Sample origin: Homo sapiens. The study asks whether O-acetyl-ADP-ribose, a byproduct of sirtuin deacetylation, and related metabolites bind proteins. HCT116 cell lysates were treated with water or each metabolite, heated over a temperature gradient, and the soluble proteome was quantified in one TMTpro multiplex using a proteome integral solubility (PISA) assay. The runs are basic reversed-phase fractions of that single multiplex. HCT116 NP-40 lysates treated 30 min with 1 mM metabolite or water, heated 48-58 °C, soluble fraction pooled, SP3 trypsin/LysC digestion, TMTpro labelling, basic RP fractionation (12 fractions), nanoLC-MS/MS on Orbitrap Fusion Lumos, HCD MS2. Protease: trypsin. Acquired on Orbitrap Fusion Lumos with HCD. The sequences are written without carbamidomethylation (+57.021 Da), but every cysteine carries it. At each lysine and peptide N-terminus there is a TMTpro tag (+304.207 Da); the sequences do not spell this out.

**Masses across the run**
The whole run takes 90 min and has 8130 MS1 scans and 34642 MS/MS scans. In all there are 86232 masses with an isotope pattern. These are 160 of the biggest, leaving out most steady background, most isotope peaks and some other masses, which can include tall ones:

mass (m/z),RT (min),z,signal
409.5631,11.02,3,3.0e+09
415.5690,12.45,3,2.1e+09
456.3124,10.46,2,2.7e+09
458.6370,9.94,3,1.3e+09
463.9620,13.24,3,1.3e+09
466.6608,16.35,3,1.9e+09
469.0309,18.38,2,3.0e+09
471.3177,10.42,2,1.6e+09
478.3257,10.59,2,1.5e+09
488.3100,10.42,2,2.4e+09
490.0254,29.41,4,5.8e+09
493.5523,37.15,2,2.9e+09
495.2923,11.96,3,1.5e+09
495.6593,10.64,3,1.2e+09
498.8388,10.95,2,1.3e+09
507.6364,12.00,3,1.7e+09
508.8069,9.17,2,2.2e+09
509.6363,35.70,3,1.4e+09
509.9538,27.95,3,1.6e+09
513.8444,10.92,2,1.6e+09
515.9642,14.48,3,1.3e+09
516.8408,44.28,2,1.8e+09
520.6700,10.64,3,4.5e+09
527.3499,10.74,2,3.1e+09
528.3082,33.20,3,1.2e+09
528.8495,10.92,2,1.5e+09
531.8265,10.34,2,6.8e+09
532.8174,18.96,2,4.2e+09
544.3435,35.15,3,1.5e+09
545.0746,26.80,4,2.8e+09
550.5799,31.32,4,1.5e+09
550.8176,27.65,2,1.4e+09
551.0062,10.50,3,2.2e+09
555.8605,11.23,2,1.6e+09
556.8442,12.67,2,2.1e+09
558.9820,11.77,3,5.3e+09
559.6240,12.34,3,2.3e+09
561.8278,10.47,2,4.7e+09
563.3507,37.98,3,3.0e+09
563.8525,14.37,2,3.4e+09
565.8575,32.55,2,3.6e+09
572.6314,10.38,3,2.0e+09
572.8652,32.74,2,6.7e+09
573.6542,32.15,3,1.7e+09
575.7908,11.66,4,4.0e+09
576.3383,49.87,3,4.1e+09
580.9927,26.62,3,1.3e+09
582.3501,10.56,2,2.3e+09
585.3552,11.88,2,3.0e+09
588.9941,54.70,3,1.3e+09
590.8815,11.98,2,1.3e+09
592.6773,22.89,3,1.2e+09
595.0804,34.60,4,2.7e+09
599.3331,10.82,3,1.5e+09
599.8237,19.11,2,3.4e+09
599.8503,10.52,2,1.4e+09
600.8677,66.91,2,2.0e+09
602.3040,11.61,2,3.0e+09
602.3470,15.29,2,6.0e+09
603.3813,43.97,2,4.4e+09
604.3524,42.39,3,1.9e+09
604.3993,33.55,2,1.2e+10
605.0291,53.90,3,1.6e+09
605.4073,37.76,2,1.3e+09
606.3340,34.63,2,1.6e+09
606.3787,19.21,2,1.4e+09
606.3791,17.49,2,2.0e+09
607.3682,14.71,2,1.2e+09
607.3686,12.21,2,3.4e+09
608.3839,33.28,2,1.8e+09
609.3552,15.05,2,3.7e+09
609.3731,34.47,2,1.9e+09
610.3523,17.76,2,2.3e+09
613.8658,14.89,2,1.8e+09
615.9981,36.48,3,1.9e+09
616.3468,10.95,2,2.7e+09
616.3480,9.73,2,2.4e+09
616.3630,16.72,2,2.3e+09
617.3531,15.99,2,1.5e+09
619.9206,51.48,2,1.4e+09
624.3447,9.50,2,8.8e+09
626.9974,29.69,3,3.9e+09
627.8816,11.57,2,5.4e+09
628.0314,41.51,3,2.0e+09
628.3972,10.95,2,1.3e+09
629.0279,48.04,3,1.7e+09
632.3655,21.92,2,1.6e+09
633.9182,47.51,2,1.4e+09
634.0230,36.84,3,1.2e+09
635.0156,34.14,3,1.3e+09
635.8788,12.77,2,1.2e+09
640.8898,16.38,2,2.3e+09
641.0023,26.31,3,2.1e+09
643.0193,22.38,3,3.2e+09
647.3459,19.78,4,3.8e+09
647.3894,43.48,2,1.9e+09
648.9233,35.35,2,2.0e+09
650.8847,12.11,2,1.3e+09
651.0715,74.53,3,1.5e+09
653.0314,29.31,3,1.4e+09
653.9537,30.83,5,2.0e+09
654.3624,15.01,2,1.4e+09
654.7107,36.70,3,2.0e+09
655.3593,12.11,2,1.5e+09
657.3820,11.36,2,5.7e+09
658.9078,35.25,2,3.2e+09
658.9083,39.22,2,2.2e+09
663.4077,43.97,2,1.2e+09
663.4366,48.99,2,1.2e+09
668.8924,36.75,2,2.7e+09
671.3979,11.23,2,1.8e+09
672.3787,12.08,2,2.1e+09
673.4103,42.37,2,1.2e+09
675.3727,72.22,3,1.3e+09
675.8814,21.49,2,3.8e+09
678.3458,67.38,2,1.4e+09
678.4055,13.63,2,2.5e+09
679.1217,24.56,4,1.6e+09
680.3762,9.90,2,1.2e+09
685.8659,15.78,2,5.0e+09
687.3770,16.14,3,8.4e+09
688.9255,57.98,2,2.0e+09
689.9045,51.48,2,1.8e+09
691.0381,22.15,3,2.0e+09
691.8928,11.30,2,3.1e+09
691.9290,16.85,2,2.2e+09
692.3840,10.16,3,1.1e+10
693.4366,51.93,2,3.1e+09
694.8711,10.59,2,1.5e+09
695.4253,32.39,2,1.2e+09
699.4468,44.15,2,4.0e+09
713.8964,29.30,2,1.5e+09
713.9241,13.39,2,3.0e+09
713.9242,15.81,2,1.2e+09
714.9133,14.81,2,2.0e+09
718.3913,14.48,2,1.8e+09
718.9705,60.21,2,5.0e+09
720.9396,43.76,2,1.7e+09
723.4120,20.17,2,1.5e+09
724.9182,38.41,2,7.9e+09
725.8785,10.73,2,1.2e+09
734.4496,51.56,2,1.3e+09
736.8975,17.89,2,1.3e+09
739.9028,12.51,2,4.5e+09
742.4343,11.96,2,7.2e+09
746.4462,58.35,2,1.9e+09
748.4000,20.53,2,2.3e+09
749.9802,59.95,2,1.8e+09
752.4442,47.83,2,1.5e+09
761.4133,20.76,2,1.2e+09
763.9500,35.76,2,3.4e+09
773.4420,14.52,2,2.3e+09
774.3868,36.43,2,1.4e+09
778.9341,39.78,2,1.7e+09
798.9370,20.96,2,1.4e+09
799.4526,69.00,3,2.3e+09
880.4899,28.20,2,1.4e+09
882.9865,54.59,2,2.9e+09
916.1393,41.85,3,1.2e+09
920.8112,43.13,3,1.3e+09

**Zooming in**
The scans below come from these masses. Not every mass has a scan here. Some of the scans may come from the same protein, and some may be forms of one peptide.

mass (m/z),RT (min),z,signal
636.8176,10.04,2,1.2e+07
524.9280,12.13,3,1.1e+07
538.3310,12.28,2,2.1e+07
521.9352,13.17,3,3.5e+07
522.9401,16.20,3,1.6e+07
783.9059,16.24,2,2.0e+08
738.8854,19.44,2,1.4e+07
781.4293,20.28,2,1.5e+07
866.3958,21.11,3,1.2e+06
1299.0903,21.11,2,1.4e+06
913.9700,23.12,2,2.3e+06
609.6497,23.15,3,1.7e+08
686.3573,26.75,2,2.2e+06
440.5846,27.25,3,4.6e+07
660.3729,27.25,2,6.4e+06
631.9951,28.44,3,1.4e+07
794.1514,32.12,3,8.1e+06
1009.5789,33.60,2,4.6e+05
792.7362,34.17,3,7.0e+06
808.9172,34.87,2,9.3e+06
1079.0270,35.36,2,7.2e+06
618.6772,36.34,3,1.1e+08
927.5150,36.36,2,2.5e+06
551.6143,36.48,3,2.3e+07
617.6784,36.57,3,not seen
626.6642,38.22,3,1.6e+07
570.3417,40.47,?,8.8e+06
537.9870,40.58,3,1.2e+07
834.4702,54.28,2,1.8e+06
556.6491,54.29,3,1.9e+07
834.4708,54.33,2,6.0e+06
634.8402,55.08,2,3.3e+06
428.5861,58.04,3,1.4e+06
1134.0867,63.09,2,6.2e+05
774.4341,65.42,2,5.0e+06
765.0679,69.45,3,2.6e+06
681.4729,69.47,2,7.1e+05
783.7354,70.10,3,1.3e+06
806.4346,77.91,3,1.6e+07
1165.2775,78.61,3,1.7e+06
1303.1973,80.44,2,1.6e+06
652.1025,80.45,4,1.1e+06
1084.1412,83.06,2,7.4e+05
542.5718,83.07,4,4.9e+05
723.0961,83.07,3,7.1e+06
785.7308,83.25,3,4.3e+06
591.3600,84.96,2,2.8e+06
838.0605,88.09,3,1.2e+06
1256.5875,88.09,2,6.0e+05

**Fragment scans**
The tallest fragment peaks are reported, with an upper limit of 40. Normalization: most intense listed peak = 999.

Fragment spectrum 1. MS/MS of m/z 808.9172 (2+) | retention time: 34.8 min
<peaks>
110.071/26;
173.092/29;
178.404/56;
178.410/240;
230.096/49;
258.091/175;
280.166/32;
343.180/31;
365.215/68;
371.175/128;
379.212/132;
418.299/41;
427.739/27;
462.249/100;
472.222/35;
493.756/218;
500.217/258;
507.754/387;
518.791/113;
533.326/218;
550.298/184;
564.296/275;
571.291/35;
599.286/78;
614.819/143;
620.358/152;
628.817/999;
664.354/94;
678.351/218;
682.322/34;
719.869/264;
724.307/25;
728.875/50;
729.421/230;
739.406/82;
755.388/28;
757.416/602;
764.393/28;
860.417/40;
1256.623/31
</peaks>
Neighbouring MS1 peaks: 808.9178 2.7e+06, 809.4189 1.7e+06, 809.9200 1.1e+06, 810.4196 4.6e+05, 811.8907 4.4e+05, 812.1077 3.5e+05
Potential peptides:
  LDSHPCLEVTAA, 99%
Protein: Aminopeptidase B (RNPEP, Q9H4A4)
Peak identities: 860.417 y8, 418.299 b1, 533.326 b2, 620.358 b3, 757.416 b4, 507.754 b6++, 564.296 b7++, 1256.623 b8, 628.817 b8++, 678.351 b9++, 728.875 b10++, 764.393 b11++, 739.406 b4-H2O, 719.869 b10-H2O++, 755.388 b11-H2O++, 729.421 a4, 173.092 TA internal, 230.096 PC-CO internal, 258.091 PC internal, 371.175 PCL internal, 500.217 PCLE internal, 599.286 PCLEV internal, 110.071 immonium H

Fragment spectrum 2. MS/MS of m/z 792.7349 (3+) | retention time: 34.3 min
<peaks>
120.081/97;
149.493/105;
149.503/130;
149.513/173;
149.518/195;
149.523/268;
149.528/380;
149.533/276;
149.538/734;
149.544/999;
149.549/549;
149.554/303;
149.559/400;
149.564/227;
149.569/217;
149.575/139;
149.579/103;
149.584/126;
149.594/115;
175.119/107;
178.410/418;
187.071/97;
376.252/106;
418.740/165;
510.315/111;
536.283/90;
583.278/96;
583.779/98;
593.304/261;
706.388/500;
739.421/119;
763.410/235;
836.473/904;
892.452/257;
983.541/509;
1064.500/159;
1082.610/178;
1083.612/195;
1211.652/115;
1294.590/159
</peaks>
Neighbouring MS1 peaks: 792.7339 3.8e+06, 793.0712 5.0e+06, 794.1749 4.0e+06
Potential peptides:
  ACGLGEGDTEVFPTQHVVR, 99%
Protein: Non-lysosomal glucosylceramidase (GBA2, Q9HCG7)
Peak identities: 175.119 y1, 510.315 y4, 739.421 y6, 836.473 y7, 418.740 y7++, 983.541 y8, 1082.610 y9, 1211.652 y10, 376.252 b1, 536.283 b2, 593.304 b3, 706.388 b4, 763.410 b5, 892.452 b6, 1064.500 b8, 1294.590 b10, 120.081 immonium F, 1083.612 y9 13C

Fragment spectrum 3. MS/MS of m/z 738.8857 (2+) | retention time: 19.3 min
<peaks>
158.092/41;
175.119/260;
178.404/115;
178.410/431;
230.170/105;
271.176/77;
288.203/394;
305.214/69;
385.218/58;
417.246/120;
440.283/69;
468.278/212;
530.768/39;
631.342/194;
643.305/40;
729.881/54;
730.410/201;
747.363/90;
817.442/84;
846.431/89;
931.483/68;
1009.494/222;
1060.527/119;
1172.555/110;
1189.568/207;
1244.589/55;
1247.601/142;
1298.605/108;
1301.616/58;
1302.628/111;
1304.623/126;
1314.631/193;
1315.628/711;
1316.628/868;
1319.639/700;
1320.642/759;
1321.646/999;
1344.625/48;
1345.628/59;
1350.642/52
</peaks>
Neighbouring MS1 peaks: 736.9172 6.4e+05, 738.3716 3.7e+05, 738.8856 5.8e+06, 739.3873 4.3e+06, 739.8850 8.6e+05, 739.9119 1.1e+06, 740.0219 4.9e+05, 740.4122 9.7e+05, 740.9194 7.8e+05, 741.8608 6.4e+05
Potential peptides:
  YYVSNEELR, 99%
Protein: Elongation factor 1-gamma (EEF1G, P26641)
Peak identities: 175.119 y1, 288.203 y2, 417.246 y3, 747.363 y6, 846.431 y7, 1009.494 y8, 468.278 b1, 631.342 b2, 730.410 b3, 817.442 b4, 931.483 b5, 1060.527 b6, 1189.568 b7, 158.092 y1-NH3, 271.176 y2-NH3, 643.305 y5-NH3, 440.283 a1, 729.881 p-H2O++, 305.214 intact tag

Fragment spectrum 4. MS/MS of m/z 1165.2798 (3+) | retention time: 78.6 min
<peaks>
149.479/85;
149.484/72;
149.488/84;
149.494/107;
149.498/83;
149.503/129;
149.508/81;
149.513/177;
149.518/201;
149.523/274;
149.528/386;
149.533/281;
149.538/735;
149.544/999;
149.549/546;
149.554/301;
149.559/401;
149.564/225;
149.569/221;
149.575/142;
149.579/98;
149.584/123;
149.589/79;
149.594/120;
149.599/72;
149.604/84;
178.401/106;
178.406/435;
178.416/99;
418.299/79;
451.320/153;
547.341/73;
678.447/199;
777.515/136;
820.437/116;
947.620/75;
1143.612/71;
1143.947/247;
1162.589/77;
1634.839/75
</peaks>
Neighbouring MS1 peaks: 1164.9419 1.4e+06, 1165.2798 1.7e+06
Potential peptides:
  LEASDGGLDSAELAAELGM(ox)EHQAVVGAVK isolated at M+2, 90%
Protein: Phenylalanine--tRNA ligase alpha subunit (FARSA, Q9Y285)
Peak identities: 451.320 y1, 678.447 y4, 777.515 y5, 947.620 y7, 418.299 b1, 547.341 b2, 820.437 b5, 1162.589 b9

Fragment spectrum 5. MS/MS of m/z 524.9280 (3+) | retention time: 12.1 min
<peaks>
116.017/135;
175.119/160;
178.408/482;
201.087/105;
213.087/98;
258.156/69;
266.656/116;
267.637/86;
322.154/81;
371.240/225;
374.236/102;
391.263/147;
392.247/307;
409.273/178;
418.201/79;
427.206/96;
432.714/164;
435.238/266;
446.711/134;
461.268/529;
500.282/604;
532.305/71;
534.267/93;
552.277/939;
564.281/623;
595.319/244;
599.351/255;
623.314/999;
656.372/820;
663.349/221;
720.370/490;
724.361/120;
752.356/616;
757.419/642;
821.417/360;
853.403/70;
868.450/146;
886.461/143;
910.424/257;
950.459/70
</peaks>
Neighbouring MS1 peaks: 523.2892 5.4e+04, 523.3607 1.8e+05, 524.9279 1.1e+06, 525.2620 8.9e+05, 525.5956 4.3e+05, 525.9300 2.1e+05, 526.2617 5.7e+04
Potential peptides:
  SCAETGVELM(ox)R, 99%
Protein: Ubiquitin-like domain-containing CTD phosphatase 1 (UBLCP1, Q8WVY7)
Peak identities: 175.119 y1, 322.154 y2, 435.238 y3, 564.281 y4, 663.349 y5, 720.370 y6, 821.417 y7, 950.459 y8, 392.247 b1, 552.277 b2, 623.314 b3, 752.356 b4, 853.403 b5, 910.424 b6, 258.156 y2-CH4SO, 371.240 y3-CH4SO, 500.282 y4-CH4SO, 599.351 y5-CH4SO, 656.372 y6-CH4SO, 757.419 y7-CH4SO, 886.461 y8-CH4SO, 534.267 b2-H2O, 595.319 a3, 724.361 a4, 201.087 AE internal

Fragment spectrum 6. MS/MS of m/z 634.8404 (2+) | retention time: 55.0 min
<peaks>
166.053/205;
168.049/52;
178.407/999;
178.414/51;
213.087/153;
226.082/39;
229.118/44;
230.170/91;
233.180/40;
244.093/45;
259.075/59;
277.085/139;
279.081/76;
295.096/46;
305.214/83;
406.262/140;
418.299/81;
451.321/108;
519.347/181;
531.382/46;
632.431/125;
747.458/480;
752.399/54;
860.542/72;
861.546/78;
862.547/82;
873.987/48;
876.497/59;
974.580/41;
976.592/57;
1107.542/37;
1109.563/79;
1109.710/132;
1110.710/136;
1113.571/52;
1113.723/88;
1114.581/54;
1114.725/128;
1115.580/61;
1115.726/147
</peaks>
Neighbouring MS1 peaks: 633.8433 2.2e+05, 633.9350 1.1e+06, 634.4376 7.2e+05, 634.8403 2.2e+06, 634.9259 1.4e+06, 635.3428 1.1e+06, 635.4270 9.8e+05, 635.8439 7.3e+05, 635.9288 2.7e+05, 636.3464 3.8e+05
Potential peptides:
  TLLDLNEM(ox), 99%
Protein: Isoform 2 of Tropomyosin alpha-3 chain (TPM3, P06753-2)
Peak identities: 166.053 y1, 295.096 y2, 406.262 b1, 519.347 b2, 632.431 b3, 747.458 b4, 860.542 b5, 974.580 b6, 277.085 y2-H2O, 305.214 intact tag, 861.546 b5 13C, 862.547 b5 13C2

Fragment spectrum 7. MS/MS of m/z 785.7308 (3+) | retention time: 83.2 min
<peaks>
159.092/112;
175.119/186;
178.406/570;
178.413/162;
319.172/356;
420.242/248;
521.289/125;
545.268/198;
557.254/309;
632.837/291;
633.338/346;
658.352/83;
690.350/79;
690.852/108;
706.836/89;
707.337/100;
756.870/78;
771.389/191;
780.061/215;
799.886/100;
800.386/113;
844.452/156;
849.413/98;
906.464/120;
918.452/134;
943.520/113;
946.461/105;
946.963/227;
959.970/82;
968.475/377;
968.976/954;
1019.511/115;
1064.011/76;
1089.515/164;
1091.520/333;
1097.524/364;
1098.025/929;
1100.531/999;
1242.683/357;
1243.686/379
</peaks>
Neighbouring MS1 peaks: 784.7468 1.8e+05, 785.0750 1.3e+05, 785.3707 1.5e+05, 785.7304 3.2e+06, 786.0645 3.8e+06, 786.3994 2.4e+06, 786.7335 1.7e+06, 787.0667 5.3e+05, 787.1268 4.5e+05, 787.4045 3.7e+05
Potential peptides:
  DTPTQEDWLVSVLPEGSR, carrying a sodium ion in place of a proton (+21.982 Da) at an undetermined site, 90%
Protein: Xaa-Pro aminopeptidase 1 (XPNPEP1, Q9NQW7)
Peak identities: 175.119 y1, 319.172 y3, 545.268 y5, 658.352 y6, 844.452 y8, 943.520 y9, 1242.683 y11, 690.350 y12++, 968.475 y17++, 420.242 b1, 521.289 b2, 959.970 y17-NH3++, 780.061 p-NH3+++, 159.092 immonium W, 690.852 y12++ 13C, 1243.686 y11 13C

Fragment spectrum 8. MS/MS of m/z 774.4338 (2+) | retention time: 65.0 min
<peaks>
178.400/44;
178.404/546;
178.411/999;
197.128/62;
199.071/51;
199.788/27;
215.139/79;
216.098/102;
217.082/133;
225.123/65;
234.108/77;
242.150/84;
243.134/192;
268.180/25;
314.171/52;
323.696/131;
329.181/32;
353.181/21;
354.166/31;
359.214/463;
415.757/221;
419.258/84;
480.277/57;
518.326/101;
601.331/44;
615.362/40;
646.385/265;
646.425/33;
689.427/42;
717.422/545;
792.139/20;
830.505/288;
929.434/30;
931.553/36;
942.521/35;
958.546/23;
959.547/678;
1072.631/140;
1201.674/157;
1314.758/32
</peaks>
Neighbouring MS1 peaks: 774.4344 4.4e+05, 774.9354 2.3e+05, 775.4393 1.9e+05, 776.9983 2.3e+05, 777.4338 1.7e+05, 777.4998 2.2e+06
Potential peptides:
  NVQALEIELQS, 99%
Protein: Keratin, type I cytoskeletal 10 (KRT10, P13645) (or a close relative), a common contaminant
Peak identities: 234.108 y2, 419.258 b1, 518.326 b2, 646.385 b3, 717.422 b4, 830.505 b5, 959.547 b6, 1072.631 b7, 1201.674 b8, 1314.758 b9, 216.098 y2-H2O, 217.082 y2-NH3, 329.181 y3-H2O, 942.521 b6-NH3, 689.427 a4, 931.553 a6, 215.139 LE-CO internal, 225.123 LE-H2O internal, 242.150 LQ internal, 243.134 LE internal, 314.171 ALE internal

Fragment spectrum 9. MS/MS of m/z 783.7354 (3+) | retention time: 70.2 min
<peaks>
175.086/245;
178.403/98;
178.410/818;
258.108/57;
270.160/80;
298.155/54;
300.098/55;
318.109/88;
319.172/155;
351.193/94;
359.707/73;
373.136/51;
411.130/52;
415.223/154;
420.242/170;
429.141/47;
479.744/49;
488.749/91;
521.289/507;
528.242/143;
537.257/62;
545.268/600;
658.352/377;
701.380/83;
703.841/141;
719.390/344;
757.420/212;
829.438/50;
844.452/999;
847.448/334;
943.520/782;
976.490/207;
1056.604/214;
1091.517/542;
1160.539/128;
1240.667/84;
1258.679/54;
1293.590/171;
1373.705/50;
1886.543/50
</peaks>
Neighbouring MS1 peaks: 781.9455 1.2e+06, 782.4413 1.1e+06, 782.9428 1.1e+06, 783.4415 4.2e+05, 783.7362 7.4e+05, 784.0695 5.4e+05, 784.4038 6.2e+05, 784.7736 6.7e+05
Relative to scan 7, this peptide measures about 5.99 Da lighter. The peaks in common include scan 7's b1, b2, y3, y5, y6, y8 and y9.
Potential peptides:
  DTPTQEDW(ox)LVSVLPEGSR, 90%
Protein: Xaa-Pro aminopeptidase 1 (XPNPEP1, Q9NQW7)
Peak identities: 319.172 y3, 545.268 y5, 658.352 y6, 757.420 y7, 844.452 y8, 943.520 y9, 1056.604 y10, 1258.679 y11, 1373.705 y12, 420.242 b1, 521.289 b2, 719.390 b4, 847.448 b5, 976.490 b6, 1091.517 b7, 1293.590 b8, 528.242 y5-NH3, 1240.667 y11-H2O, 701.380 b4-H2O, 829.438 b5-H2O, 258.108 QE internal, 318.109 DW(ox) internal, 373.136 QED internal

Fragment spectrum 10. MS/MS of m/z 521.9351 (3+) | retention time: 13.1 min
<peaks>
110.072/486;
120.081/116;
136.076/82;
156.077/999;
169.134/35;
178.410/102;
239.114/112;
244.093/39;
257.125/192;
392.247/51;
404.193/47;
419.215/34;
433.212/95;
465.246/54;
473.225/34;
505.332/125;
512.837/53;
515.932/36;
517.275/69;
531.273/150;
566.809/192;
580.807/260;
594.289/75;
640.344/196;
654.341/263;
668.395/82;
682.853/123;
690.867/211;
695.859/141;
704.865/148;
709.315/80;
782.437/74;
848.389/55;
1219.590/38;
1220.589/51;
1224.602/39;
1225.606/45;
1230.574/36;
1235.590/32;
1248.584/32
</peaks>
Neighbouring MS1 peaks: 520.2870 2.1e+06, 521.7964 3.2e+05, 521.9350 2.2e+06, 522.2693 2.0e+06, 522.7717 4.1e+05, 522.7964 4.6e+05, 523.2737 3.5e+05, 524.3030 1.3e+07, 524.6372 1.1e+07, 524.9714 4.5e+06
Potential peptides:
  CEDRPVVFTH, 99%
Protein: UPF0598 protein C8orf82 (C8orf82, Q6P1X6)
Peak identities: 156.077 y1, 257.125 y2, 404.193 y3, 465.246 b1, 594.289 b2, 709.315 b3, 433.212 b4++, 531.273 b6++, 580.807 b7++, 654.341 b8++, 704.865 b9++, 239.114 y2-H2O, 848.389 b4-NH3, 473.225 b5-NH3++, 695.859 b9-H2O++, 515.932 p-H2O+++, 110.072 immonium H, 120.081 immonium F

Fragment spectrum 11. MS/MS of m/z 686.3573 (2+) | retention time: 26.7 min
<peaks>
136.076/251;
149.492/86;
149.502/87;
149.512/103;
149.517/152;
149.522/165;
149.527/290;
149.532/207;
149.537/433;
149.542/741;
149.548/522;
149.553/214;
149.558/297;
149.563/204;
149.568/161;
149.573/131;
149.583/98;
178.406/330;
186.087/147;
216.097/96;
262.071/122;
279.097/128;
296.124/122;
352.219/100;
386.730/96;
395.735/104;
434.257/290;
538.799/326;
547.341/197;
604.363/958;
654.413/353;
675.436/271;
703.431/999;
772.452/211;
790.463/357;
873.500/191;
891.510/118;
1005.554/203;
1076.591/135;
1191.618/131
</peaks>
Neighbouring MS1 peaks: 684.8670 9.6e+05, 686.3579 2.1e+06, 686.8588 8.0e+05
Potential peptides:
  ELGVSTNANY, 99%
Protein: Ubiquitin-like domain-containing CTD phosphatase 1 (UBLCP1, Q8WVY7)
Peak identities: 296.124 y2, 434.257 b1, 547.341 b2, 604.363 b3, 703.431 b4, 790.463 b5, 891.510 b6, 1005.554 b7, 1076.591 b8, 279.097 y2-NH3, 772.452 b5-H2O, 873.500 b6-H2O, 675.436 a4, 186.087 NA internal, 216.097 TN internal, 136.076 immonium Y

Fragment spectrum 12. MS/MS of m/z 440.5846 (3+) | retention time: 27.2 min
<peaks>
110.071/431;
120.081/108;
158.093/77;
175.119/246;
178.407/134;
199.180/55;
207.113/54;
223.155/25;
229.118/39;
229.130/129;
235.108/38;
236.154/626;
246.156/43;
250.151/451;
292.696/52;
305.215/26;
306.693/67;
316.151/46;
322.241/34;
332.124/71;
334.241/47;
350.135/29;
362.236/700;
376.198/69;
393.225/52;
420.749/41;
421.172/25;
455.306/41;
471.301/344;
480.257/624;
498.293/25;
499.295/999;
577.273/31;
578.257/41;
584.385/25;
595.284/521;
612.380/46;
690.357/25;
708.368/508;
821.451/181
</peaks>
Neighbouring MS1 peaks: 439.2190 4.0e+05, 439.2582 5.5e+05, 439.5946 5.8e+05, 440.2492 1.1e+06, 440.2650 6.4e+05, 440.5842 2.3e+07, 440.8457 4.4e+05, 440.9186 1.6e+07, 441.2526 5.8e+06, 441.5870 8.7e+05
Potential peptides:
  GHLLDSFAR, 99%
Protein: Xaa-Pro aminopeptidase 1 (XPNPEP1, Q9NQW7)
Peak identities: 175.119 y1, 246.156 y2, 393.225 y3, 480.257 y4, 595.284 y5, 708.368 y6, 821.451 y7, 362.236 b1, 499.295 b2, 250.151 b2++, 612.380 b3, 306.693 b3++, 420.749 b5++, 158.093 y1-NH3, 229.130 y2-NH3, 376.198 y3-NH3, 577.273 y5-H2O, 578.257 y5-NH3, 690.357 y6-H2O, 334.241 a1, 471.301 a2, 584.385 a3, 207.113 SF-CO internal, 229.118 LD internal, 235.108 SF internal, 316.151 LDS internal, 332.124 DSF-H2O internal, 350.135 DSF internal, 421.172 DSFA internal, 110.071 immonium H, 120.081 immonium F, 305.215 intact tag

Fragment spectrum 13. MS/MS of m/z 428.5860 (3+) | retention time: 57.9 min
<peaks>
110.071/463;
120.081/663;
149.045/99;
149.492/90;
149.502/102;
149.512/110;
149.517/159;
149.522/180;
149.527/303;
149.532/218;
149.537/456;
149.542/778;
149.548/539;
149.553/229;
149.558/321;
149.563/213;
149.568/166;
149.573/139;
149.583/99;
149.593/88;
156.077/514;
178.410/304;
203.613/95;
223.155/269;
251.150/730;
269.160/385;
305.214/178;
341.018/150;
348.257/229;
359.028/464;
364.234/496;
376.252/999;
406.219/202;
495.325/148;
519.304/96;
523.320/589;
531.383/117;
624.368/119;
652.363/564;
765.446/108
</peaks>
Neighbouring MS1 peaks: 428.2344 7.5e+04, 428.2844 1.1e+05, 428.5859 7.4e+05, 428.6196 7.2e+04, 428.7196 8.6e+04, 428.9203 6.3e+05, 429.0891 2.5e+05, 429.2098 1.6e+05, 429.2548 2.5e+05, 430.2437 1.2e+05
Potential peptides:
  AFELLHLH, 99%
Protein: Aminopeptidase B (RNPEP, Q9H4A4)
Peak identities: 156.077 y1, 269.160 y2, 406.219 y3, 203.613 y3++, 519.304 y4, 376.252 b1, 523.320 b2, 652.363 b3, 765.446 b4, 251.150 y2-H2O, 348.257 a1, 495.325 a2, 624.368 a3, 364.234 LLH internal, 110.071 immonium H, 120.081 immonium F, 305.214 intact tag

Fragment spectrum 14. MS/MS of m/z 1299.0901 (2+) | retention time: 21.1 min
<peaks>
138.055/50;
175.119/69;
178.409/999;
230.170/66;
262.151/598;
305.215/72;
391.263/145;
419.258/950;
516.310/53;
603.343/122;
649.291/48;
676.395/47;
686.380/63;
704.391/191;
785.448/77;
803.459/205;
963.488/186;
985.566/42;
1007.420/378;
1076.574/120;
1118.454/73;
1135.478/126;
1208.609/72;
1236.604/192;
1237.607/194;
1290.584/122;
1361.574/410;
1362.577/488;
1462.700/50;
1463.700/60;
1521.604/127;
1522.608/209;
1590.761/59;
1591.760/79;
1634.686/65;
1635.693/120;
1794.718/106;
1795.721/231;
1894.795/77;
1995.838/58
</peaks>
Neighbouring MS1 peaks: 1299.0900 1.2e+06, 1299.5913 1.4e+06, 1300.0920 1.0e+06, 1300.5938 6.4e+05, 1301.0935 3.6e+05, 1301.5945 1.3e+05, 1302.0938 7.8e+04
Potential peptides:
  NPSTVCLCPEQPTCSNADSR, 99%
Protein: UPF0488 protein C8orf33 (C8orf33, Q9H7E9)
Peak identities: 175.119 y1, 262.151 y2, 649.291 y6, 1007.420 y9, 1135.478 y10, 1361.574 y12, 1521.604 y13, 1634.686 y14, 1794.718 y15, 419.258 b1, 516.310 b2, 603.343 b3, 704.391 b4, 803.459 b5, 963.488 b6, 1076.574 b7, 1236.604 b8, 1462.700 b10, 1590.761 b11, 1118.454 y10-NH3, 686.380 b4-H2O, 785.448 b5-H2O, 391.263 a1, 676.395 a4, 1208.609 a8, 1290.584 p-NH3++, 305.215 intact tag, 1237.607 b8 13C, 1362.577 y12 13C, 1463.700 b10 13C, 1522.608 y13 13C, 1591.760 b11 13C, 1635.693 y14 13C

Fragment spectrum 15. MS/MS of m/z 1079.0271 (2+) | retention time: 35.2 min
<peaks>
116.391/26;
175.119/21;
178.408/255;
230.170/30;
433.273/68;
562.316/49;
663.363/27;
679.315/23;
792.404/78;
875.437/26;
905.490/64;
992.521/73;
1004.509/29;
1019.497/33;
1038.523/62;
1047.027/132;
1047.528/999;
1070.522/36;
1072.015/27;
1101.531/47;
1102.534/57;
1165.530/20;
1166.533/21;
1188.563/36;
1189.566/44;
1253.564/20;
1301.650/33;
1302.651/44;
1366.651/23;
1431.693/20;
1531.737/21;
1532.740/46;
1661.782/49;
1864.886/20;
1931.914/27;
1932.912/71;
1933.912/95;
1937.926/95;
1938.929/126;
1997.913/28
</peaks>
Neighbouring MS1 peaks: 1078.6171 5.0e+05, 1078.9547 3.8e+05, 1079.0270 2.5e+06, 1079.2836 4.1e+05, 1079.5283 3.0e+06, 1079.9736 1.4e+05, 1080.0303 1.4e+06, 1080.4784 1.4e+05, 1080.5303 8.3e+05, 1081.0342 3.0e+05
Potential peptides:
  QETELSPEM(ox)ISSGSWR, 99%
Protein: Phenylalanine--tRNA ligase alpha subunit (FARSA, Q9Y285)
Peak identities: 175.119 y1, 679.315 y6, 1165.530 y10, 433.273 b1, 562.316 b2, 663.363 b3, 792.404 b4, 905.490 b5, 992.521 b6, 875.437 y8-CH4SO, 1101.531 y10-CH4SO, 1188.563 y11-CH4SO, 1301.650 y12-CH4SO, 1531.737 y14-CH4SO, 1047.027 p-CH4SO++, 1070.522 p-NH3++, 1102.534 y10-CH4SO 13C, 1166.533 y10 13C, 1189.566 y11-CH4SO 13C, 1302.651 y12-CH4SO 13C

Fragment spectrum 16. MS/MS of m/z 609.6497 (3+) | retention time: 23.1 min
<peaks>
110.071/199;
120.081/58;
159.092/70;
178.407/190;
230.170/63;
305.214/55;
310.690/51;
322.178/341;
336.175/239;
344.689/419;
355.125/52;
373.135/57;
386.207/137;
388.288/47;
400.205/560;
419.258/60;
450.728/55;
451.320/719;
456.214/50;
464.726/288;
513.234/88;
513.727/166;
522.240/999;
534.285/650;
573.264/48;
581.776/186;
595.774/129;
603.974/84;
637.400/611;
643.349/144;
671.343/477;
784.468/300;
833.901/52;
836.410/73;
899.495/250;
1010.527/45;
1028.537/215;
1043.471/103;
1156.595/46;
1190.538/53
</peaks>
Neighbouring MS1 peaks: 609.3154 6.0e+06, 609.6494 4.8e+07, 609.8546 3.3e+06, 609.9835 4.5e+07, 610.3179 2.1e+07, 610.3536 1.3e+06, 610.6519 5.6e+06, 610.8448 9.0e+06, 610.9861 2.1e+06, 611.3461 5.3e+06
Potential peptides:
  NDHQEDFWK, 99%
Protein: Aminopeptidase B (RNPEP, Q9H4A4)
Peak identities: 451.320 y1, 637.400 y2, 784.468 y3, 899.495 y4, 1028.537 y5, 1156.595 y6, 419.258 b1, 534.285 b2, 671.343 b3, 336.175 b3++, 400.205 b4++, 464.726 b5++, 1043.471 b6, 522.240 b6++, 1190.538 b7, 595.774 b7++, 310.690 y2-NH3++, 1010.527 y5-H2O, 456.214 b5-NH3++, 513.234 b6-H2O++, 513.727 b6-NH3++, 643.349 a3, 603.974 p-NH3+++, 355.125 QED-H2O internal, 373.135 QED internal, 110.071 immonium H, 120.081 immonium F, 159.092 immonium W, 305.214 intact tag

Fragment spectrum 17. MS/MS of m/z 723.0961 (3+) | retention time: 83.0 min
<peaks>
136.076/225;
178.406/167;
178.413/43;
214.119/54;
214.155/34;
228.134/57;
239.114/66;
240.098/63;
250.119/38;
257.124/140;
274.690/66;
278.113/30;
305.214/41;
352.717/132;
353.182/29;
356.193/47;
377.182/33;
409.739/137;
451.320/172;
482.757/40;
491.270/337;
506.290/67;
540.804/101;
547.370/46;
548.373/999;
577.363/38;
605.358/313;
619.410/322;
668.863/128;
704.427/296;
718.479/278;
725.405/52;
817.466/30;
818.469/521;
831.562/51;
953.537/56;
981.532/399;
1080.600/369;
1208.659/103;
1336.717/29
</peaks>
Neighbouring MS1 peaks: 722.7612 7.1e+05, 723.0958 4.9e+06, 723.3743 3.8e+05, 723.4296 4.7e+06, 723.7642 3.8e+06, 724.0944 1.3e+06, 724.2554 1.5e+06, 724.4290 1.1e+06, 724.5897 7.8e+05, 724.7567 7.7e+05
Potential peptides:
  SNVVNYVQQIVAPK, 99%
Protein: Aminopeptidase B (RNPEP, Q9H4A4)
Peak identities: 451.320 y1, 548.373 y2, 274.690 y2++, 619.410 y3, 718.479 y4, 831.562 y5, 506.290 b2, 605.358 b3, 704.427 b4, 818.469 b5, 981.532 b6, 1080.600 b7, 1208.659 b8, 1336.717 b9, 577.363 a3, 953.537 a6, 214.119 NV internal, 228.134 VQ internal, 250.119 NY-CO internal, 257.124 QQ internal, 278.113 NY internal, 356.193 VQQ internal, 377.182 VNY internal, 136.076 immonium Y, 305.214 intact tag

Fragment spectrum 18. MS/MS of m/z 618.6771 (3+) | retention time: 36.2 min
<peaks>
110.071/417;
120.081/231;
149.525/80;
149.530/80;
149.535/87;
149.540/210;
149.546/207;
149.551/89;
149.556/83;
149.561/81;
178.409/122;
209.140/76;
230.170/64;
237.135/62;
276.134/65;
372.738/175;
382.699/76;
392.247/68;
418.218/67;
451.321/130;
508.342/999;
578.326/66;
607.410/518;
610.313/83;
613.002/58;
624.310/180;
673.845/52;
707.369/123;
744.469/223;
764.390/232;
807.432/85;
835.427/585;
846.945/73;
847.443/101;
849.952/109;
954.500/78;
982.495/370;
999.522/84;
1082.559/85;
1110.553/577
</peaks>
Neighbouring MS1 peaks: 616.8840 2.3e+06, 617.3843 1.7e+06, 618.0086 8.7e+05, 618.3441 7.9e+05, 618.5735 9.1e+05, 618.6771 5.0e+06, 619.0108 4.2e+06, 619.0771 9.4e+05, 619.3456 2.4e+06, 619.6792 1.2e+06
Potential peptides:
  SWEGAFQHVGK, 99%
Protein: Elongation factor 1-gamma (EEF1G, P26641)
Peak identities: 451.321 y1, 508.342 y2, 607.410 y3, 744.469 y4, 372.738 y4++, 392.247 b1, 578.326 b2, 707.369 b3, 764.390 b4, 835.427 b5, 982.495 b6, 1110.553 b7, 624.310 b8++, 673.845 b9++, 807.432 a5, 954.500 a6, 1082.559 a7, 613.002 p-NH3+++, 209.140 HV-CO internal, 237.135 HV internal, 276.134 FQ internal, 110.071 immonium H, 120.081 immonium F

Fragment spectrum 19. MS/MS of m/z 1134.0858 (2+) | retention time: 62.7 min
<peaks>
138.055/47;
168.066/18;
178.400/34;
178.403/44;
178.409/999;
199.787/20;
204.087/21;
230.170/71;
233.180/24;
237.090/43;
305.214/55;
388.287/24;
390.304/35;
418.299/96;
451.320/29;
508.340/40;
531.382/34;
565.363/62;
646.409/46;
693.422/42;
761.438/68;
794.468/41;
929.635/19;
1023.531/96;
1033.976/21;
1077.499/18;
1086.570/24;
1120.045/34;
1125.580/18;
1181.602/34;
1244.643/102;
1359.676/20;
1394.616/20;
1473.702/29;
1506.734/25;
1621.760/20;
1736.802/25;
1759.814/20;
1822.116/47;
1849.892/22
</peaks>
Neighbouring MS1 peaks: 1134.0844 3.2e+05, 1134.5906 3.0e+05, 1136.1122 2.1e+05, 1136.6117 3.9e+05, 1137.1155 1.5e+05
Potential peptides:
  LLDDFDGTYETQGGK, 99%
Protein: Ephrin type-A receptor 1 (EPHA1, P21709)
Peak identities: 451.320 y1, 508.340 y2, 565.363 y3, 693.422 y4, 794.468 y5, 1086.570 y7, 1244.643 y9, 1359.676 y10, 1506.734 y11, 1621.760 y12, 1736.802 y13, 1849.892 y14, 418.299 b1, 531.382 b2, 646.409 b3, 761.438 b4, 1023.531 b6, 1181.602 b8, 1473.702 b10, 390.304 a1, 1125.580 p-NH3++, 305.214 intact tag

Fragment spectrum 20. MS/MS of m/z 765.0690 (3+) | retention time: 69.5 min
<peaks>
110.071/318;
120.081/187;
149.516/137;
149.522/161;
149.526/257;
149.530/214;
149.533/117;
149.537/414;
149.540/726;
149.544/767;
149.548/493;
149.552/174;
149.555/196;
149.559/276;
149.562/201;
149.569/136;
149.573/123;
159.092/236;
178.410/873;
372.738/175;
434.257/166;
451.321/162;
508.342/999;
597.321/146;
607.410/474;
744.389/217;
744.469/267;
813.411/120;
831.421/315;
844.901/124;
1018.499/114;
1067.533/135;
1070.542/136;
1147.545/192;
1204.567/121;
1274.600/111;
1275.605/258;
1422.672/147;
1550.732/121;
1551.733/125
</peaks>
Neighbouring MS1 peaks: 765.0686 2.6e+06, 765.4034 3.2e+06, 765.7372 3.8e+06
Against scan 18, this peptide measures about 439.18 Da heavier. Shared peaks include that scan's y1, y2, y3, y4 and y4++. Shifted by that mass: that scan's b1 to 831.421 (b4 here), b5 to 1274.600 (b8 here).
Potential peptides:
  EYFSWEGAFQHVGK, 99%
Protein: Elongation factor 1-gamma (EEF1G, P26641)
Peak identities: 451.321 y1, 508.342 y2, 607.410 y3, 744.469 y4, 372.738 y4++, 434.257 b1, 597.321 b2, 744.389 b3, 831.421 b4, 1274.600 b8, 813.411 b4-H2O, 110.071 immonium H, 120.081 immonium F, 159.092 immonium W

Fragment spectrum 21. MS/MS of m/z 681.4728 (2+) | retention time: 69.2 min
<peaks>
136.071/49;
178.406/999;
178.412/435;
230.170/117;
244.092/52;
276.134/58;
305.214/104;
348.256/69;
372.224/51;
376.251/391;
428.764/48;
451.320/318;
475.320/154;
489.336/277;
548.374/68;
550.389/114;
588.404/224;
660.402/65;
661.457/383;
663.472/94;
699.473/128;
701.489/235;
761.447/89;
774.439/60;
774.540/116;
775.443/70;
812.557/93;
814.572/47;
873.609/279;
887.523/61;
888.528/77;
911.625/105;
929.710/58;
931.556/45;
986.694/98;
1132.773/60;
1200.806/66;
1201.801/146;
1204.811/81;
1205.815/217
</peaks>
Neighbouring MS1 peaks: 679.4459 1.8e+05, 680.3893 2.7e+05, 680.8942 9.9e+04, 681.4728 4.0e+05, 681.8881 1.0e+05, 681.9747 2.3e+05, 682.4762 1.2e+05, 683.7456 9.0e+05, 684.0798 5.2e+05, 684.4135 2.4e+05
Potential peptides:
  ALPIIVK, 95%
Protein: Ubiquitin-like domain-containing CTD phosphatase 1 (UBLCP1, Q8WVY7)
Peak identities: 451.320 y1, 550.389 y2, 663.472 y3, 873.609 y5, 986.694 y6, 376.251 b1, 489.336 b2, 699.473 b4, 812.557 b5, 911.625 b6, 348.256 a1, 305.214 intact tag

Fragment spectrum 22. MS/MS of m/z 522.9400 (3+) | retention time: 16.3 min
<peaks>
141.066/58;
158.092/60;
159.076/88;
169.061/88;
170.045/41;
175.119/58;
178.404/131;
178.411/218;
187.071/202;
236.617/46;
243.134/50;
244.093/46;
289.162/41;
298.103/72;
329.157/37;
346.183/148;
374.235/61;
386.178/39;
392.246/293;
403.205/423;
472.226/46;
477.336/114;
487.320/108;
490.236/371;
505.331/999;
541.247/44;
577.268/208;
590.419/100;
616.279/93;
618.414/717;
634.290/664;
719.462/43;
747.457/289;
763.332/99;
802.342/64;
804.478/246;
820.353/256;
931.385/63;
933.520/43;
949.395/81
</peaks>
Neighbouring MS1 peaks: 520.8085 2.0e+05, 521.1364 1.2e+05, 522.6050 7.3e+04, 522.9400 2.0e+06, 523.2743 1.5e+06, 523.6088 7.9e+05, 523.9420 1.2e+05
Potential peptides:
  SLLEGEGSSGGGGR, 99%
Protein: Keratin, type I cytoskeletal 10 (KRT10, P13645) (or a close relative), a common contaminant
Peak identities: 175.119 y1, 289.162 y3, 346.183 y4, 403.205 y5, 490.236 y6, 577.268 y7, 634.290 y8, 763.332 y9, 820.353 y10, 949.395 y11, 392.246 b1, 505.331 b2, 618.414 b3, 747.457 b4, 804.478 b5, 933.520 b6, 158.092 y1-NH3, 329.157 y4-NH3, 386.178 y5-NH3, 472.226 y6-H2O, 236.617 y6-H2O++, 616.279 y8-H2O, 802.342 y10-H2O, 931.385 y11-H2O, 487.320 b2-H2O, 477.336 a2, 590.419 a3, 719.462 a4, 159.076 EG-CO internal, 169.061 EG-H2O internal, 187.071 EG internal, 243.134 LE internal, 244.093 GEG internal

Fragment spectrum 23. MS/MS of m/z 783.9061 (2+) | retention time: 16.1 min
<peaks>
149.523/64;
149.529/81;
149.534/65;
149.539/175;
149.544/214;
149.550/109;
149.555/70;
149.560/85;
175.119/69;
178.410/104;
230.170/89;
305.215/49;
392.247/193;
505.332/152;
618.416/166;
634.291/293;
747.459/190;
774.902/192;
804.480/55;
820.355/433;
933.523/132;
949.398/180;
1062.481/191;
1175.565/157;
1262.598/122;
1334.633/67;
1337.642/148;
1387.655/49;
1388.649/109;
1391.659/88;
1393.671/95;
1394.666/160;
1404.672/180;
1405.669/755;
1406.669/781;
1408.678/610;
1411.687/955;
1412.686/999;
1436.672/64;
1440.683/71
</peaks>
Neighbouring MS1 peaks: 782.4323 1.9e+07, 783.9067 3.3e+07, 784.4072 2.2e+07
The same neutral mass as scan 22, in a different charge state and at about the same time. The peaks in common include that scan's b3, b4, b5, b6, y1, y8, y10 and y11.
Potential peptides:
  SLLEGEGSSGGGGR, 99%
Protein: Keratin, type I cytoskeletal 10 (KRT10, P13645) (or a close relative), a common contaminant
Peak identities: 175.119 y1, 634.291 y8, 820.355 y10, 949.398 y11, 1062.481 y12, 1175.565 y13, 392.247 b1, 505.332 b2, 618.416 b3, 747.459 b4, 804.480 b5, 933.523 b6, 774.902 p-H2O++, 305.215 intact tag

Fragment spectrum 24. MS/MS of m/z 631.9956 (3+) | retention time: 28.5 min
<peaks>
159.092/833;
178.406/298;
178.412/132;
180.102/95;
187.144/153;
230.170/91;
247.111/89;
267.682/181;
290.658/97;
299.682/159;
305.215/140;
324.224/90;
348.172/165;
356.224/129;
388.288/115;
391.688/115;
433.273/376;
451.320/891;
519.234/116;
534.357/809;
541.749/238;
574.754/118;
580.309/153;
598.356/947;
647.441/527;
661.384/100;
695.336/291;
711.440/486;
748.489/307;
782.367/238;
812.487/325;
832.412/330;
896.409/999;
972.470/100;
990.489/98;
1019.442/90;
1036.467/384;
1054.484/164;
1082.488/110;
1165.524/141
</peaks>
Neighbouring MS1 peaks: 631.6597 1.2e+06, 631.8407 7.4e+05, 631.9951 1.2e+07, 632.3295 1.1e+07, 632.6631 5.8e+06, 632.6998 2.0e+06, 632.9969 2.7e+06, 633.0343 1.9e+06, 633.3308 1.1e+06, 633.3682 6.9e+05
Potential peptides:
  QM(ox)DSNWTLM(ox)K, 99%
Protein: Xaa-Pro aminopeptidase 1 (XPNPEP1, Q9NQW7)
Peak identities: 451.320 y1, 598.356 y2, 299.682 y2++, 711.440 y3, 356.224 y3++, 812.487 y4, 433.273 b1, 580.309 b2, 695.336 b3, 782.367 b4, 896.409 b5, 1082.488 b6, 534.357 y2-CH4SO, 267.682 y2-CH4SO++, 647.441 y3-CH4SO, 324.224 y3-CH4SO++, 748.489 y4-CH4SO, 832.412 b5-CH4SO, 1165.524 b7-H2O, 159.092 immonium W, 305.215 intact tag

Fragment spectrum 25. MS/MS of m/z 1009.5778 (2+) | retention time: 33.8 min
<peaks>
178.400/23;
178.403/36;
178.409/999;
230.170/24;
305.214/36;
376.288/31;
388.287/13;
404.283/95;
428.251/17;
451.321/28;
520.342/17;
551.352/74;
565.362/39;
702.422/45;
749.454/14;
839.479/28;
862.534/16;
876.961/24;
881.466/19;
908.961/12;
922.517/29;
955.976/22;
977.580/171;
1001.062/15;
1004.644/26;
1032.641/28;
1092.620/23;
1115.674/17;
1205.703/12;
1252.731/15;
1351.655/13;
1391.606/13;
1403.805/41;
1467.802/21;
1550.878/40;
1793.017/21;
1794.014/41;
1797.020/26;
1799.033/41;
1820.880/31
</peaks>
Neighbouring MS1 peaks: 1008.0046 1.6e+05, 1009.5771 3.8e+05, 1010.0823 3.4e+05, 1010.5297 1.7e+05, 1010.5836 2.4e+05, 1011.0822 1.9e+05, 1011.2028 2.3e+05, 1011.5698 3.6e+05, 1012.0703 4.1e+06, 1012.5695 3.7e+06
Potential peptides:
  VFPTLGIM(ox)HHNK, 99%
Protein: Elongation factor 1-gamma (EEF1G, P26641)
Peak identities: 451.321 y1, 565.362 y2, 702.422 y3, 839.479 y4, 1467.802 y10, 404.283 b1, 551.352 b2, 749.454 b4, 862.534 b5, 1032.641 b7, 922.517 y5-CH4SO, 1092.620 y7-CH4SO, 1205.703 y8-CH4SO, 1403.805 y10-CH4SO, 1550.878 y11-CH4SO, 1115.674 b8-CH4SO, 1252.731 b9-CH4SO, 376.288 a1, 1004.644 a7, 977.580 p-CH4SO++, 1001.062 p-NH3++, 305.214 intact tag

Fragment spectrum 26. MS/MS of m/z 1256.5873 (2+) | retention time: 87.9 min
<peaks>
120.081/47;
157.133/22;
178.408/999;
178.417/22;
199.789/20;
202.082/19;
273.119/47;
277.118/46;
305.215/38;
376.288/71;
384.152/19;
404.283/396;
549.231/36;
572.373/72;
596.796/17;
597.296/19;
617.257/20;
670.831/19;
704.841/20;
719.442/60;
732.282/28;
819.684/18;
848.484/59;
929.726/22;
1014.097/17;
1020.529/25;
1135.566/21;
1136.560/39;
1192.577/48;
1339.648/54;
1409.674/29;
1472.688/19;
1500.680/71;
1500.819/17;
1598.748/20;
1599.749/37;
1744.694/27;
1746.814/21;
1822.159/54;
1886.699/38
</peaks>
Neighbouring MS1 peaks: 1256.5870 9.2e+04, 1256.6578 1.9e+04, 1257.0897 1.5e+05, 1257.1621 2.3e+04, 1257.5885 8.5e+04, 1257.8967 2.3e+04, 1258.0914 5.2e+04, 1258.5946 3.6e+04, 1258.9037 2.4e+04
Potential peptides:
  VPAFEGDDGFCVFESNAIAY, 90%
Protein: Elongation factor 1-gamma (EEF1G, P26641)
Peak identities: 404.283 b1, 572.373 b3, 719.442 b4, 848.484 b5, 1020.529 b7, 1135.566 b8, 1192.577 b9, 1339.648 b10, 1598.748 b12, 376.288 a1, 273.119 SNA internal, 617.257 PAFEGD internal, 120.081 immonium F, 305.215 intact tag, 1599.749 b12 13C

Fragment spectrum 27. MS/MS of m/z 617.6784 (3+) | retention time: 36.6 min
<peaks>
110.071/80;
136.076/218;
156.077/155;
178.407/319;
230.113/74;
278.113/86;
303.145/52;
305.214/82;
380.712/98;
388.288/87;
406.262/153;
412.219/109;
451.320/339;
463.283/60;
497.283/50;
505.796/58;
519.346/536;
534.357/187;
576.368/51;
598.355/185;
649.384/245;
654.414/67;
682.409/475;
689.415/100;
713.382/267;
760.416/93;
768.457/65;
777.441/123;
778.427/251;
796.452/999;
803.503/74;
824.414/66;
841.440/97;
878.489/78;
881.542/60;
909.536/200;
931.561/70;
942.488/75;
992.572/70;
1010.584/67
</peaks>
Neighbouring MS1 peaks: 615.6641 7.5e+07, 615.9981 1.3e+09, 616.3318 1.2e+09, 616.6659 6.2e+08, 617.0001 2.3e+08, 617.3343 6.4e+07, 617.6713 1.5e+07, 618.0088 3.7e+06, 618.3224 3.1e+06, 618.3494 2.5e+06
Potential peptides:
  TLYNLTQDM(ox)K, 99%
Protein: Glutathione S-transferase LANCL1 (LANCL1, O43813)
Peak identities: 451.320 y1, 598.355 y2, 713.382 y3, 841.440 y4, 942.488 y5, 406.262 b1, 519.346 b2, 682.409 b3, 796.452 b4, 909.536 b5, 1010.584 b6, 534.357 y2-CH4SO, 649.384 y3-CH4SO, 777.441 y4-CH4SO, 824.414 y4-NH3, 412.219 y4-H2O++, 878.489 y5-CH4SO, 992.572 b6-H2O, 654.414 a3, 768.457 a4, 881.542 a5, 230.113 TQ internal, 278.113 YN internal, 136.076 immonium Y, 305.214 intact tag

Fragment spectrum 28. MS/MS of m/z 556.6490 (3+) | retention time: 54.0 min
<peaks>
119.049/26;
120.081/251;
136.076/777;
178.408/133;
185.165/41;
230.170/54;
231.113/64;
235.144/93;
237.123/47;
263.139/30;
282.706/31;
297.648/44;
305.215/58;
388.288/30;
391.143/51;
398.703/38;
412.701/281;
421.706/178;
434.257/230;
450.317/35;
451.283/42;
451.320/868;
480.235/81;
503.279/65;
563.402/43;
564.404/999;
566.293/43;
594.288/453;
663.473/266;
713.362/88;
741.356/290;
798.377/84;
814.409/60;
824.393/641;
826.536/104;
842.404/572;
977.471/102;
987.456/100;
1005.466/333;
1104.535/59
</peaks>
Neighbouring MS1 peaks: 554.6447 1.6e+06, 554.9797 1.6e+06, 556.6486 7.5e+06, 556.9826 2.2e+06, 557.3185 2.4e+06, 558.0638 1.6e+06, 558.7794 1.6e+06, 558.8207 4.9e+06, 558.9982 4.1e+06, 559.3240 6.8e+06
Potential peptides:
  ECFTYVLK, 99%
Protein: Xaa-Pro aminopeptidase 1 (XPNPEP1, Q9NQW7)
Peak identities: 451.320 y1, 564.404 y2, 282.706 y2++, 663.473 y3, 826.536 y4, 434.257 b1, 594.288 b2, 741.356 b3, 842.404 b4, 1005.466 b5, 1104.535 b6, 824.393 b4-H2O, 987.456 b5-H2O, 566.293 a2, 713.362 a3, 814.409 a4, 977.471 a5, 235.144 YV-CO internal, 263.139 YV internal, 120.081 immonium F, 136.076 immonium Y, 305.215 intact tag

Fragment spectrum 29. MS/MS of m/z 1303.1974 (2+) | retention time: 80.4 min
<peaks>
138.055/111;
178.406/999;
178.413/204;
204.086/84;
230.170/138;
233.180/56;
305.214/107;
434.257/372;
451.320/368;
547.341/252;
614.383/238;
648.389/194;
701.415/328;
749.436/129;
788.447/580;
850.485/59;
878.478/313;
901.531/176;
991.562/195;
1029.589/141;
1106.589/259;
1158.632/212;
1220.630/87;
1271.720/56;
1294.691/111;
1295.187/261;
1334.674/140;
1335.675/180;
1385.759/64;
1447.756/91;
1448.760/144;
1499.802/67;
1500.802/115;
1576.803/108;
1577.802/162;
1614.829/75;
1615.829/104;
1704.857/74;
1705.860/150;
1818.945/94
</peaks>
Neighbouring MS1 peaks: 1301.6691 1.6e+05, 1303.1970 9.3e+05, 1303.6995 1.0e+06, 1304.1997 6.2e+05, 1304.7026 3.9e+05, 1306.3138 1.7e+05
Potential peptides:
  ELTTEIDNNIEQISSYK, 99%
Protein: Keratin, type I cytoskeletal 10 (KRT10, P13645) (or a close relative), a common contaminant
Peak identities: 451.320 y1, 614.383 y2, 701.415 y3, 788.447 y4, 901.531 y5, 1029.589 y6, 1158.632 y7, 1271.720 y8, 1385.759 y9, 1499.802 y10, 1614.829 y11, 434.257 b1, 547.341 b2, 648.389 b3, 749.436 b4, 878.478 b5, 991.562 b6, 1106.589 b7, 1220.630 b8, 1334.674 b9, 1447.756 b10, 1576.803 b11, 1704.857 b12, 850.485 a5, 1294.691 p-NH3++, 305.214 intact tag, 1295.187 p-NH3++ 13C, 1335.675 b9 13C, 1448.760 b10 13C, 1500.802 y10 13C, 1577.802 b11 13C, 1615.829 y11 13C, 1705.860 b12 13C

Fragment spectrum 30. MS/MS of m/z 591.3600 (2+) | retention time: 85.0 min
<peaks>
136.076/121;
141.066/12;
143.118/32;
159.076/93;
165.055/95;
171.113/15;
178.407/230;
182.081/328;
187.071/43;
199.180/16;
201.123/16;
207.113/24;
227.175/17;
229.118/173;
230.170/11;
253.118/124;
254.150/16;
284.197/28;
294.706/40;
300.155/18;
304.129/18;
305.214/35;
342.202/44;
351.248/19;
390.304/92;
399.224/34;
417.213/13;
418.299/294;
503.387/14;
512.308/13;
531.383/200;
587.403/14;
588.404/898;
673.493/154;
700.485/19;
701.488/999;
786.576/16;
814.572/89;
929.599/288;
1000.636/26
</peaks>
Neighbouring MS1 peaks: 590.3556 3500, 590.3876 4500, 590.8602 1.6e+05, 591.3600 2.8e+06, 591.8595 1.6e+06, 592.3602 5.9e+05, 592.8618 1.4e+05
Potential peptides:
  ILGLLDAY, 99%
Protein: Elongation factor 1-gamma (EEF1G, P26641)
Peak identities: 182.081 y1, 253.118 y2, 418.299 b1, 531.383 b2, 588.404 b3, 701.488 b4, 814.572 b5, 929.599 b6, 1000.636 b7, 390.304 a1, 503.387 a2, 673.493 a4, 786.576 a5, 143.118 LG-CO internal, 159.076 DA-CO internal, 171.113 LG internal, 187.071 DA internal, 199.180 LL-CO internal, 201.123 LD-CO internal, 227.175 LL internal, 229.118 LD internal, 284.197 LGL internal, 300.155 LDA internal, 342.202 LLD internal, 399.224 GLLD internal, 136.076 immonium Y, 305.214 intact tag

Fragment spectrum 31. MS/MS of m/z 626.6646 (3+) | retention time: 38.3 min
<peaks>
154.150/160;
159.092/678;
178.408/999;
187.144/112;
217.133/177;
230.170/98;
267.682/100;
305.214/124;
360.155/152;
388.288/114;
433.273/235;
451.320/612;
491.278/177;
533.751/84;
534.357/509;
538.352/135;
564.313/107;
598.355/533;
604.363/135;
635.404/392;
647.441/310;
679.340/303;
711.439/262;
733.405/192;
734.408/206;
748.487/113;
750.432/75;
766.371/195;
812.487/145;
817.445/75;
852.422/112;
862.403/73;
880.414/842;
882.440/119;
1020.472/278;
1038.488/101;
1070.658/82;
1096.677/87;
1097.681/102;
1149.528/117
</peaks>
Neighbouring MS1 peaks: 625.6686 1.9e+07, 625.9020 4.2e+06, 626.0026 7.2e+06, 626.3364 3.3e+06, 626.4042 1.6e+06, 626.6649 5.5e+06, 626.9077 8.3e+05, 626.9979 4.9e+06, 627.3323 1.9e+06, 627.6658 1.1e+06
Relative to scan 24, the neutral mass is about 15.99 Da lighter. Shared peaks include that scan's b1, y1, y2, y3 and y4. Moved by the same mass: scan 24's b2 to 564.313, b3 to 679.340, b4 to 766.371, b5 to 880.414.
Potential peptides:
  QMDSNWTLM(ox)K, 99%
Protein: Xaa-Pro aminopeptidase 1 (XPNPEP1, Q9NQW7)
Peak identities: 451.320 y1, 598.355 y2, 711.439 y3, 812.487 y4, 433.273 b1, 564.313 b2, 679.340 b3, 766.371 b4, 880.414 b5, 534.357 y2-CH4SO, 647.441 y3-CH4SO, 748.487 y4-CH4SO, 491.278 y5-NH3++, 862.403 b5-H2O, 1149.528 b7-H2O, 852.422 a5, 159.092 immonium W, 305.214 intact tag

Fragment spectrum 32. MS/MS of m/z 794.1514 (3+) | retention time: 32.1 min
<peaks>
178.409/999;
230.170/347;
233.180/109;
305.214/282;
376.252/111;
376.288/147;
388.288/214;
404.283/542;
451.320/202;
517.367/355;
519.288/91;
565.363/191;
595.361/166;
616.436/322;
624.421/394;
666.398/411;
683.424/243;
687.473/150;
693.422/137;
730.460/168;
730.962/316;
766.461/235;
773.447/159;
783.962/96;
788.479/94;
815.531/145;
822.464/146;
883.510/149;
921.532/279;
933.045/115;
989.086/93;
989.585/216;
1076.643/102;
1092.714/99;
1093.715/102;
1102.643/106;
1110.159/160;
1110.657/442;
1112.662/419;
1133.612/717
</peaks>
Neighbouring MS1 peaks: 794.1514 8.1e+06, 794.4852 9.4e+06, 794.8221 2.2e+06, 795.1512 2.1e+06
Potential peptides:
  VIVAQKPDVEQNK, 99%
Protein: Pre-mRNA-splicing factor CWC22 homolog (CWC22, Q9HCG8)
Peak identities: 451.320 y1, 565.363 y2, 693.422 y3, 822.464 y4, 921.532 y5, 1133.612 y7, 989.086 y12++, 404.283 b1, 517.367 b2, 616.436 b3, 687.473 b4, 815.531 b5, 624.421 b6++, 730.460 b8++, 376.288 a1, 788.479 p-NH3+++, 773.447 QKPD internal, 305.214 intact tag, 989.585 y12++ 13C

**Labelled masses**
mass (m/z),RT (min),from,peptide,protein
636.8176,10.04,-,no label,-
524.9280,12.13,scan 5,SCAETGVELM(ox)R,UBLCP1
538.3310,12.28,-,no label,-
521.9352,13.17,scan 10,CEDRPVVFTH,C8orf82
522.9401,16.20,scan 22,SLLEGEGSSGGGGR,"KRT10 (or a close relative), a contaminant"
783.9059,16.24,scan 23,SLLEGEGSSGGGGR,"KRT10 (or a close relative), a contaminant"
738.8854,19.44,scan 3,YYVSNEELR,EEF1G
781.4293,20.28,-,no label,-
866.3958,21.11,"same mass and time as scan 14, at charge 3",NPSTVCLCPEQPTCSNADSR,C8orf33
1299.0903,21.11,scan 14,NPSTVCLCPEQPTCSNADSR,C8orf33
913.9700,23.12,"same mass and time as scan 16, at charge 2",NDHQEDFWK,RNPEP
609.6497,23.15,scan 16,NDHQEDFWK,RNPEP
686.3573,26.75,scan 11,ELGVSTNANY,UBLCP1
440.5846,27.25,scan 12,GHLLDSFAR,XPNPEP1
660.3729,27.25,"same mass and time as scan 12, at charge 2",GHLLDSFAR,XPNPEP1
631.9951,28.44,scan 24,QM(ox)DSNWTLM(ox)K,XPNPEP1
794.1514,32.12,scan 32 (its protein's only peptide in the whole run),VIVAQKPDVEQNK,CWC22 (rests on one peptide)
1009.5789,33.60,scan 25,VFPTLGIM(ox)HHNK,EEF1G
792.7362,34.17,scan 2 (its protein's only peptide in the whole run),ACGLGEGDTEVFPTQHVVR,GBA2 (rests on one peptide)
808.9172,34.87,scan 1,LDSHPCLEVTAA,RNPEP
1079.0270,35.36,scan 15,QETELSPEM(ox)ISSGSWR,FARSA
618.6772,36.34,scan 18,SWEGAFQHVGK,EEF1G
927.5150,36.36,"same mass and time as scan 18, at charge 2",SWEGAFQHVGK,EEF1G
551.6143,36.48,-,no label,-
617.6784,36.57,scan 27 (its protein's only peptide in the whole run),TLYNLTQDM(ox)K,LANCL1 (rests on one peptide)
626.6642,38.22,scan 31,QMDSNWTLM(ox)K,XPNPEP1
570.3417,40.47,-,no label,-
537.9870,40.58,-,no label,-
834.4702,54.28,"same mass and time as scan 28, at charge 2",ECFTYVLK,XPNPEP1
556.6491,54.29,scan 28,ECFTYVLK,XPNPEP1
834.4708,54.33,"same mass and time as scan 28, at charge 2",ECFTYVLK,XPNPEP1
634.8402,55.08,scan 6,TLLDLNEM(ox),TPM3
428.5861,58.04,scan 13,AFELLHLH,RNPEP
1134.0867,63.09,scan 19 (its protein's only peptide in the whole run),LLDDFDGTYETQGGK,EPHA1 (rests on one peptide)
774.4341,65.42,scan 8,NVQALEIELQS,"KRT10 (or a close relative), a contaminant"
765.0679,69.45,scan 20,EYFSWEGAFQHVGK,EEF1G
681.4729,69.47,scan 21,ALPIIVK,UBLCP1
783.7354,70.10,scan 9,DTPTQEDW(ox)LVSVLPEGSR,XPNPEP1
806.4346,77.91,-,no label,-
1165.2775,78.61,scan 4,LEASDGGLDSAELAAELGM(ox)EHQAVVGAVK isolated at M+2,FARSA
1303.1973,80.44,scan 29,ELTTEIDNNIEQISSYK,"KRT10 (or a close relative), a contaminant"
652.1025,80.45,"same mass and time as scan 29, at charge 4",ELTTEIDNNIEQISSYK,"KRT10 (or a close relative), a contaminant"
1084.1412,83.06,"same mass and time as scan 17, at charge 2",SNVVNYVQQIVAPK,RNPEP
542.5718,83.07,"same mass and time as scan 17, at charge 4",SNVVNYVQQIVAPK,RNPEP
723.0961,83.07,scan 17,SNVVNYVQQIVAPK,RNPEP
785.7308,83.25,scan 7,DTPTQEDWLVSVLPEGSR with a sodium ion in place of a proton (+21.982 Da); the site is not settled,XPNPEP1
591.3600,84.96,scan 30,ILGLLDAY,EEF1G
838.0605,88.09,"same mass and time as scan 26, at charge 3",VPAFEGDDGFCVFESNAIAY,EEF1G
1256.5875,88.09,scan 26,VPAFEGDDGFCVFESNAIAY,EEF1G

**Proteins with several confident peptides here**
- Scans 1, 13, 16 and 17: 4 peptides of Aminopeptidase B (RNPEP, Q9H4A4). These scans cover residues 33-40, 80-91, 582-590 and 635-648 of its 650 residues.
- Scans 3, 18, 20, 25, 26 and 30: 6 peptides of Elongation factor 1-gamma (EEF1G, P26641). These scans cover residues 58-85, 114-125, 138-145 and 415-428 of its 437 residues.
- Scans 4 and 15: 2 peptides of Phenylalanine--tRNA ligase alpha subunit (FARSA, Q9Y285). These scans cover residues 14-42 and 188-203 of its 508 residues.
- Scans 5, 11 and 21: 3 peptides of Ubiquitin-like domain-containing CTD phosphatase 1 (UBLCP1, Q8WVY7). These scans cover residues 2-8, 153-163 and 196-205 of its 318 residues.
- Scans 7, 9, 12, 24, 28 and 31: 4 peptides of Xaa-Pro aminopeptidase 1 (XPNPEP1, Q9NQW7). These scans cover residues 85-94, 99-116, 442-449 and 465-473 of its 623 residues.
- Scans 8, 22, 23 and 29: 3 peptides of Keratin, type I cytoskeletal 10 (KRT10, P13645), a common contaminant. These scans cover residues 346-362, 371-381 and 451-464 of its 584 residues.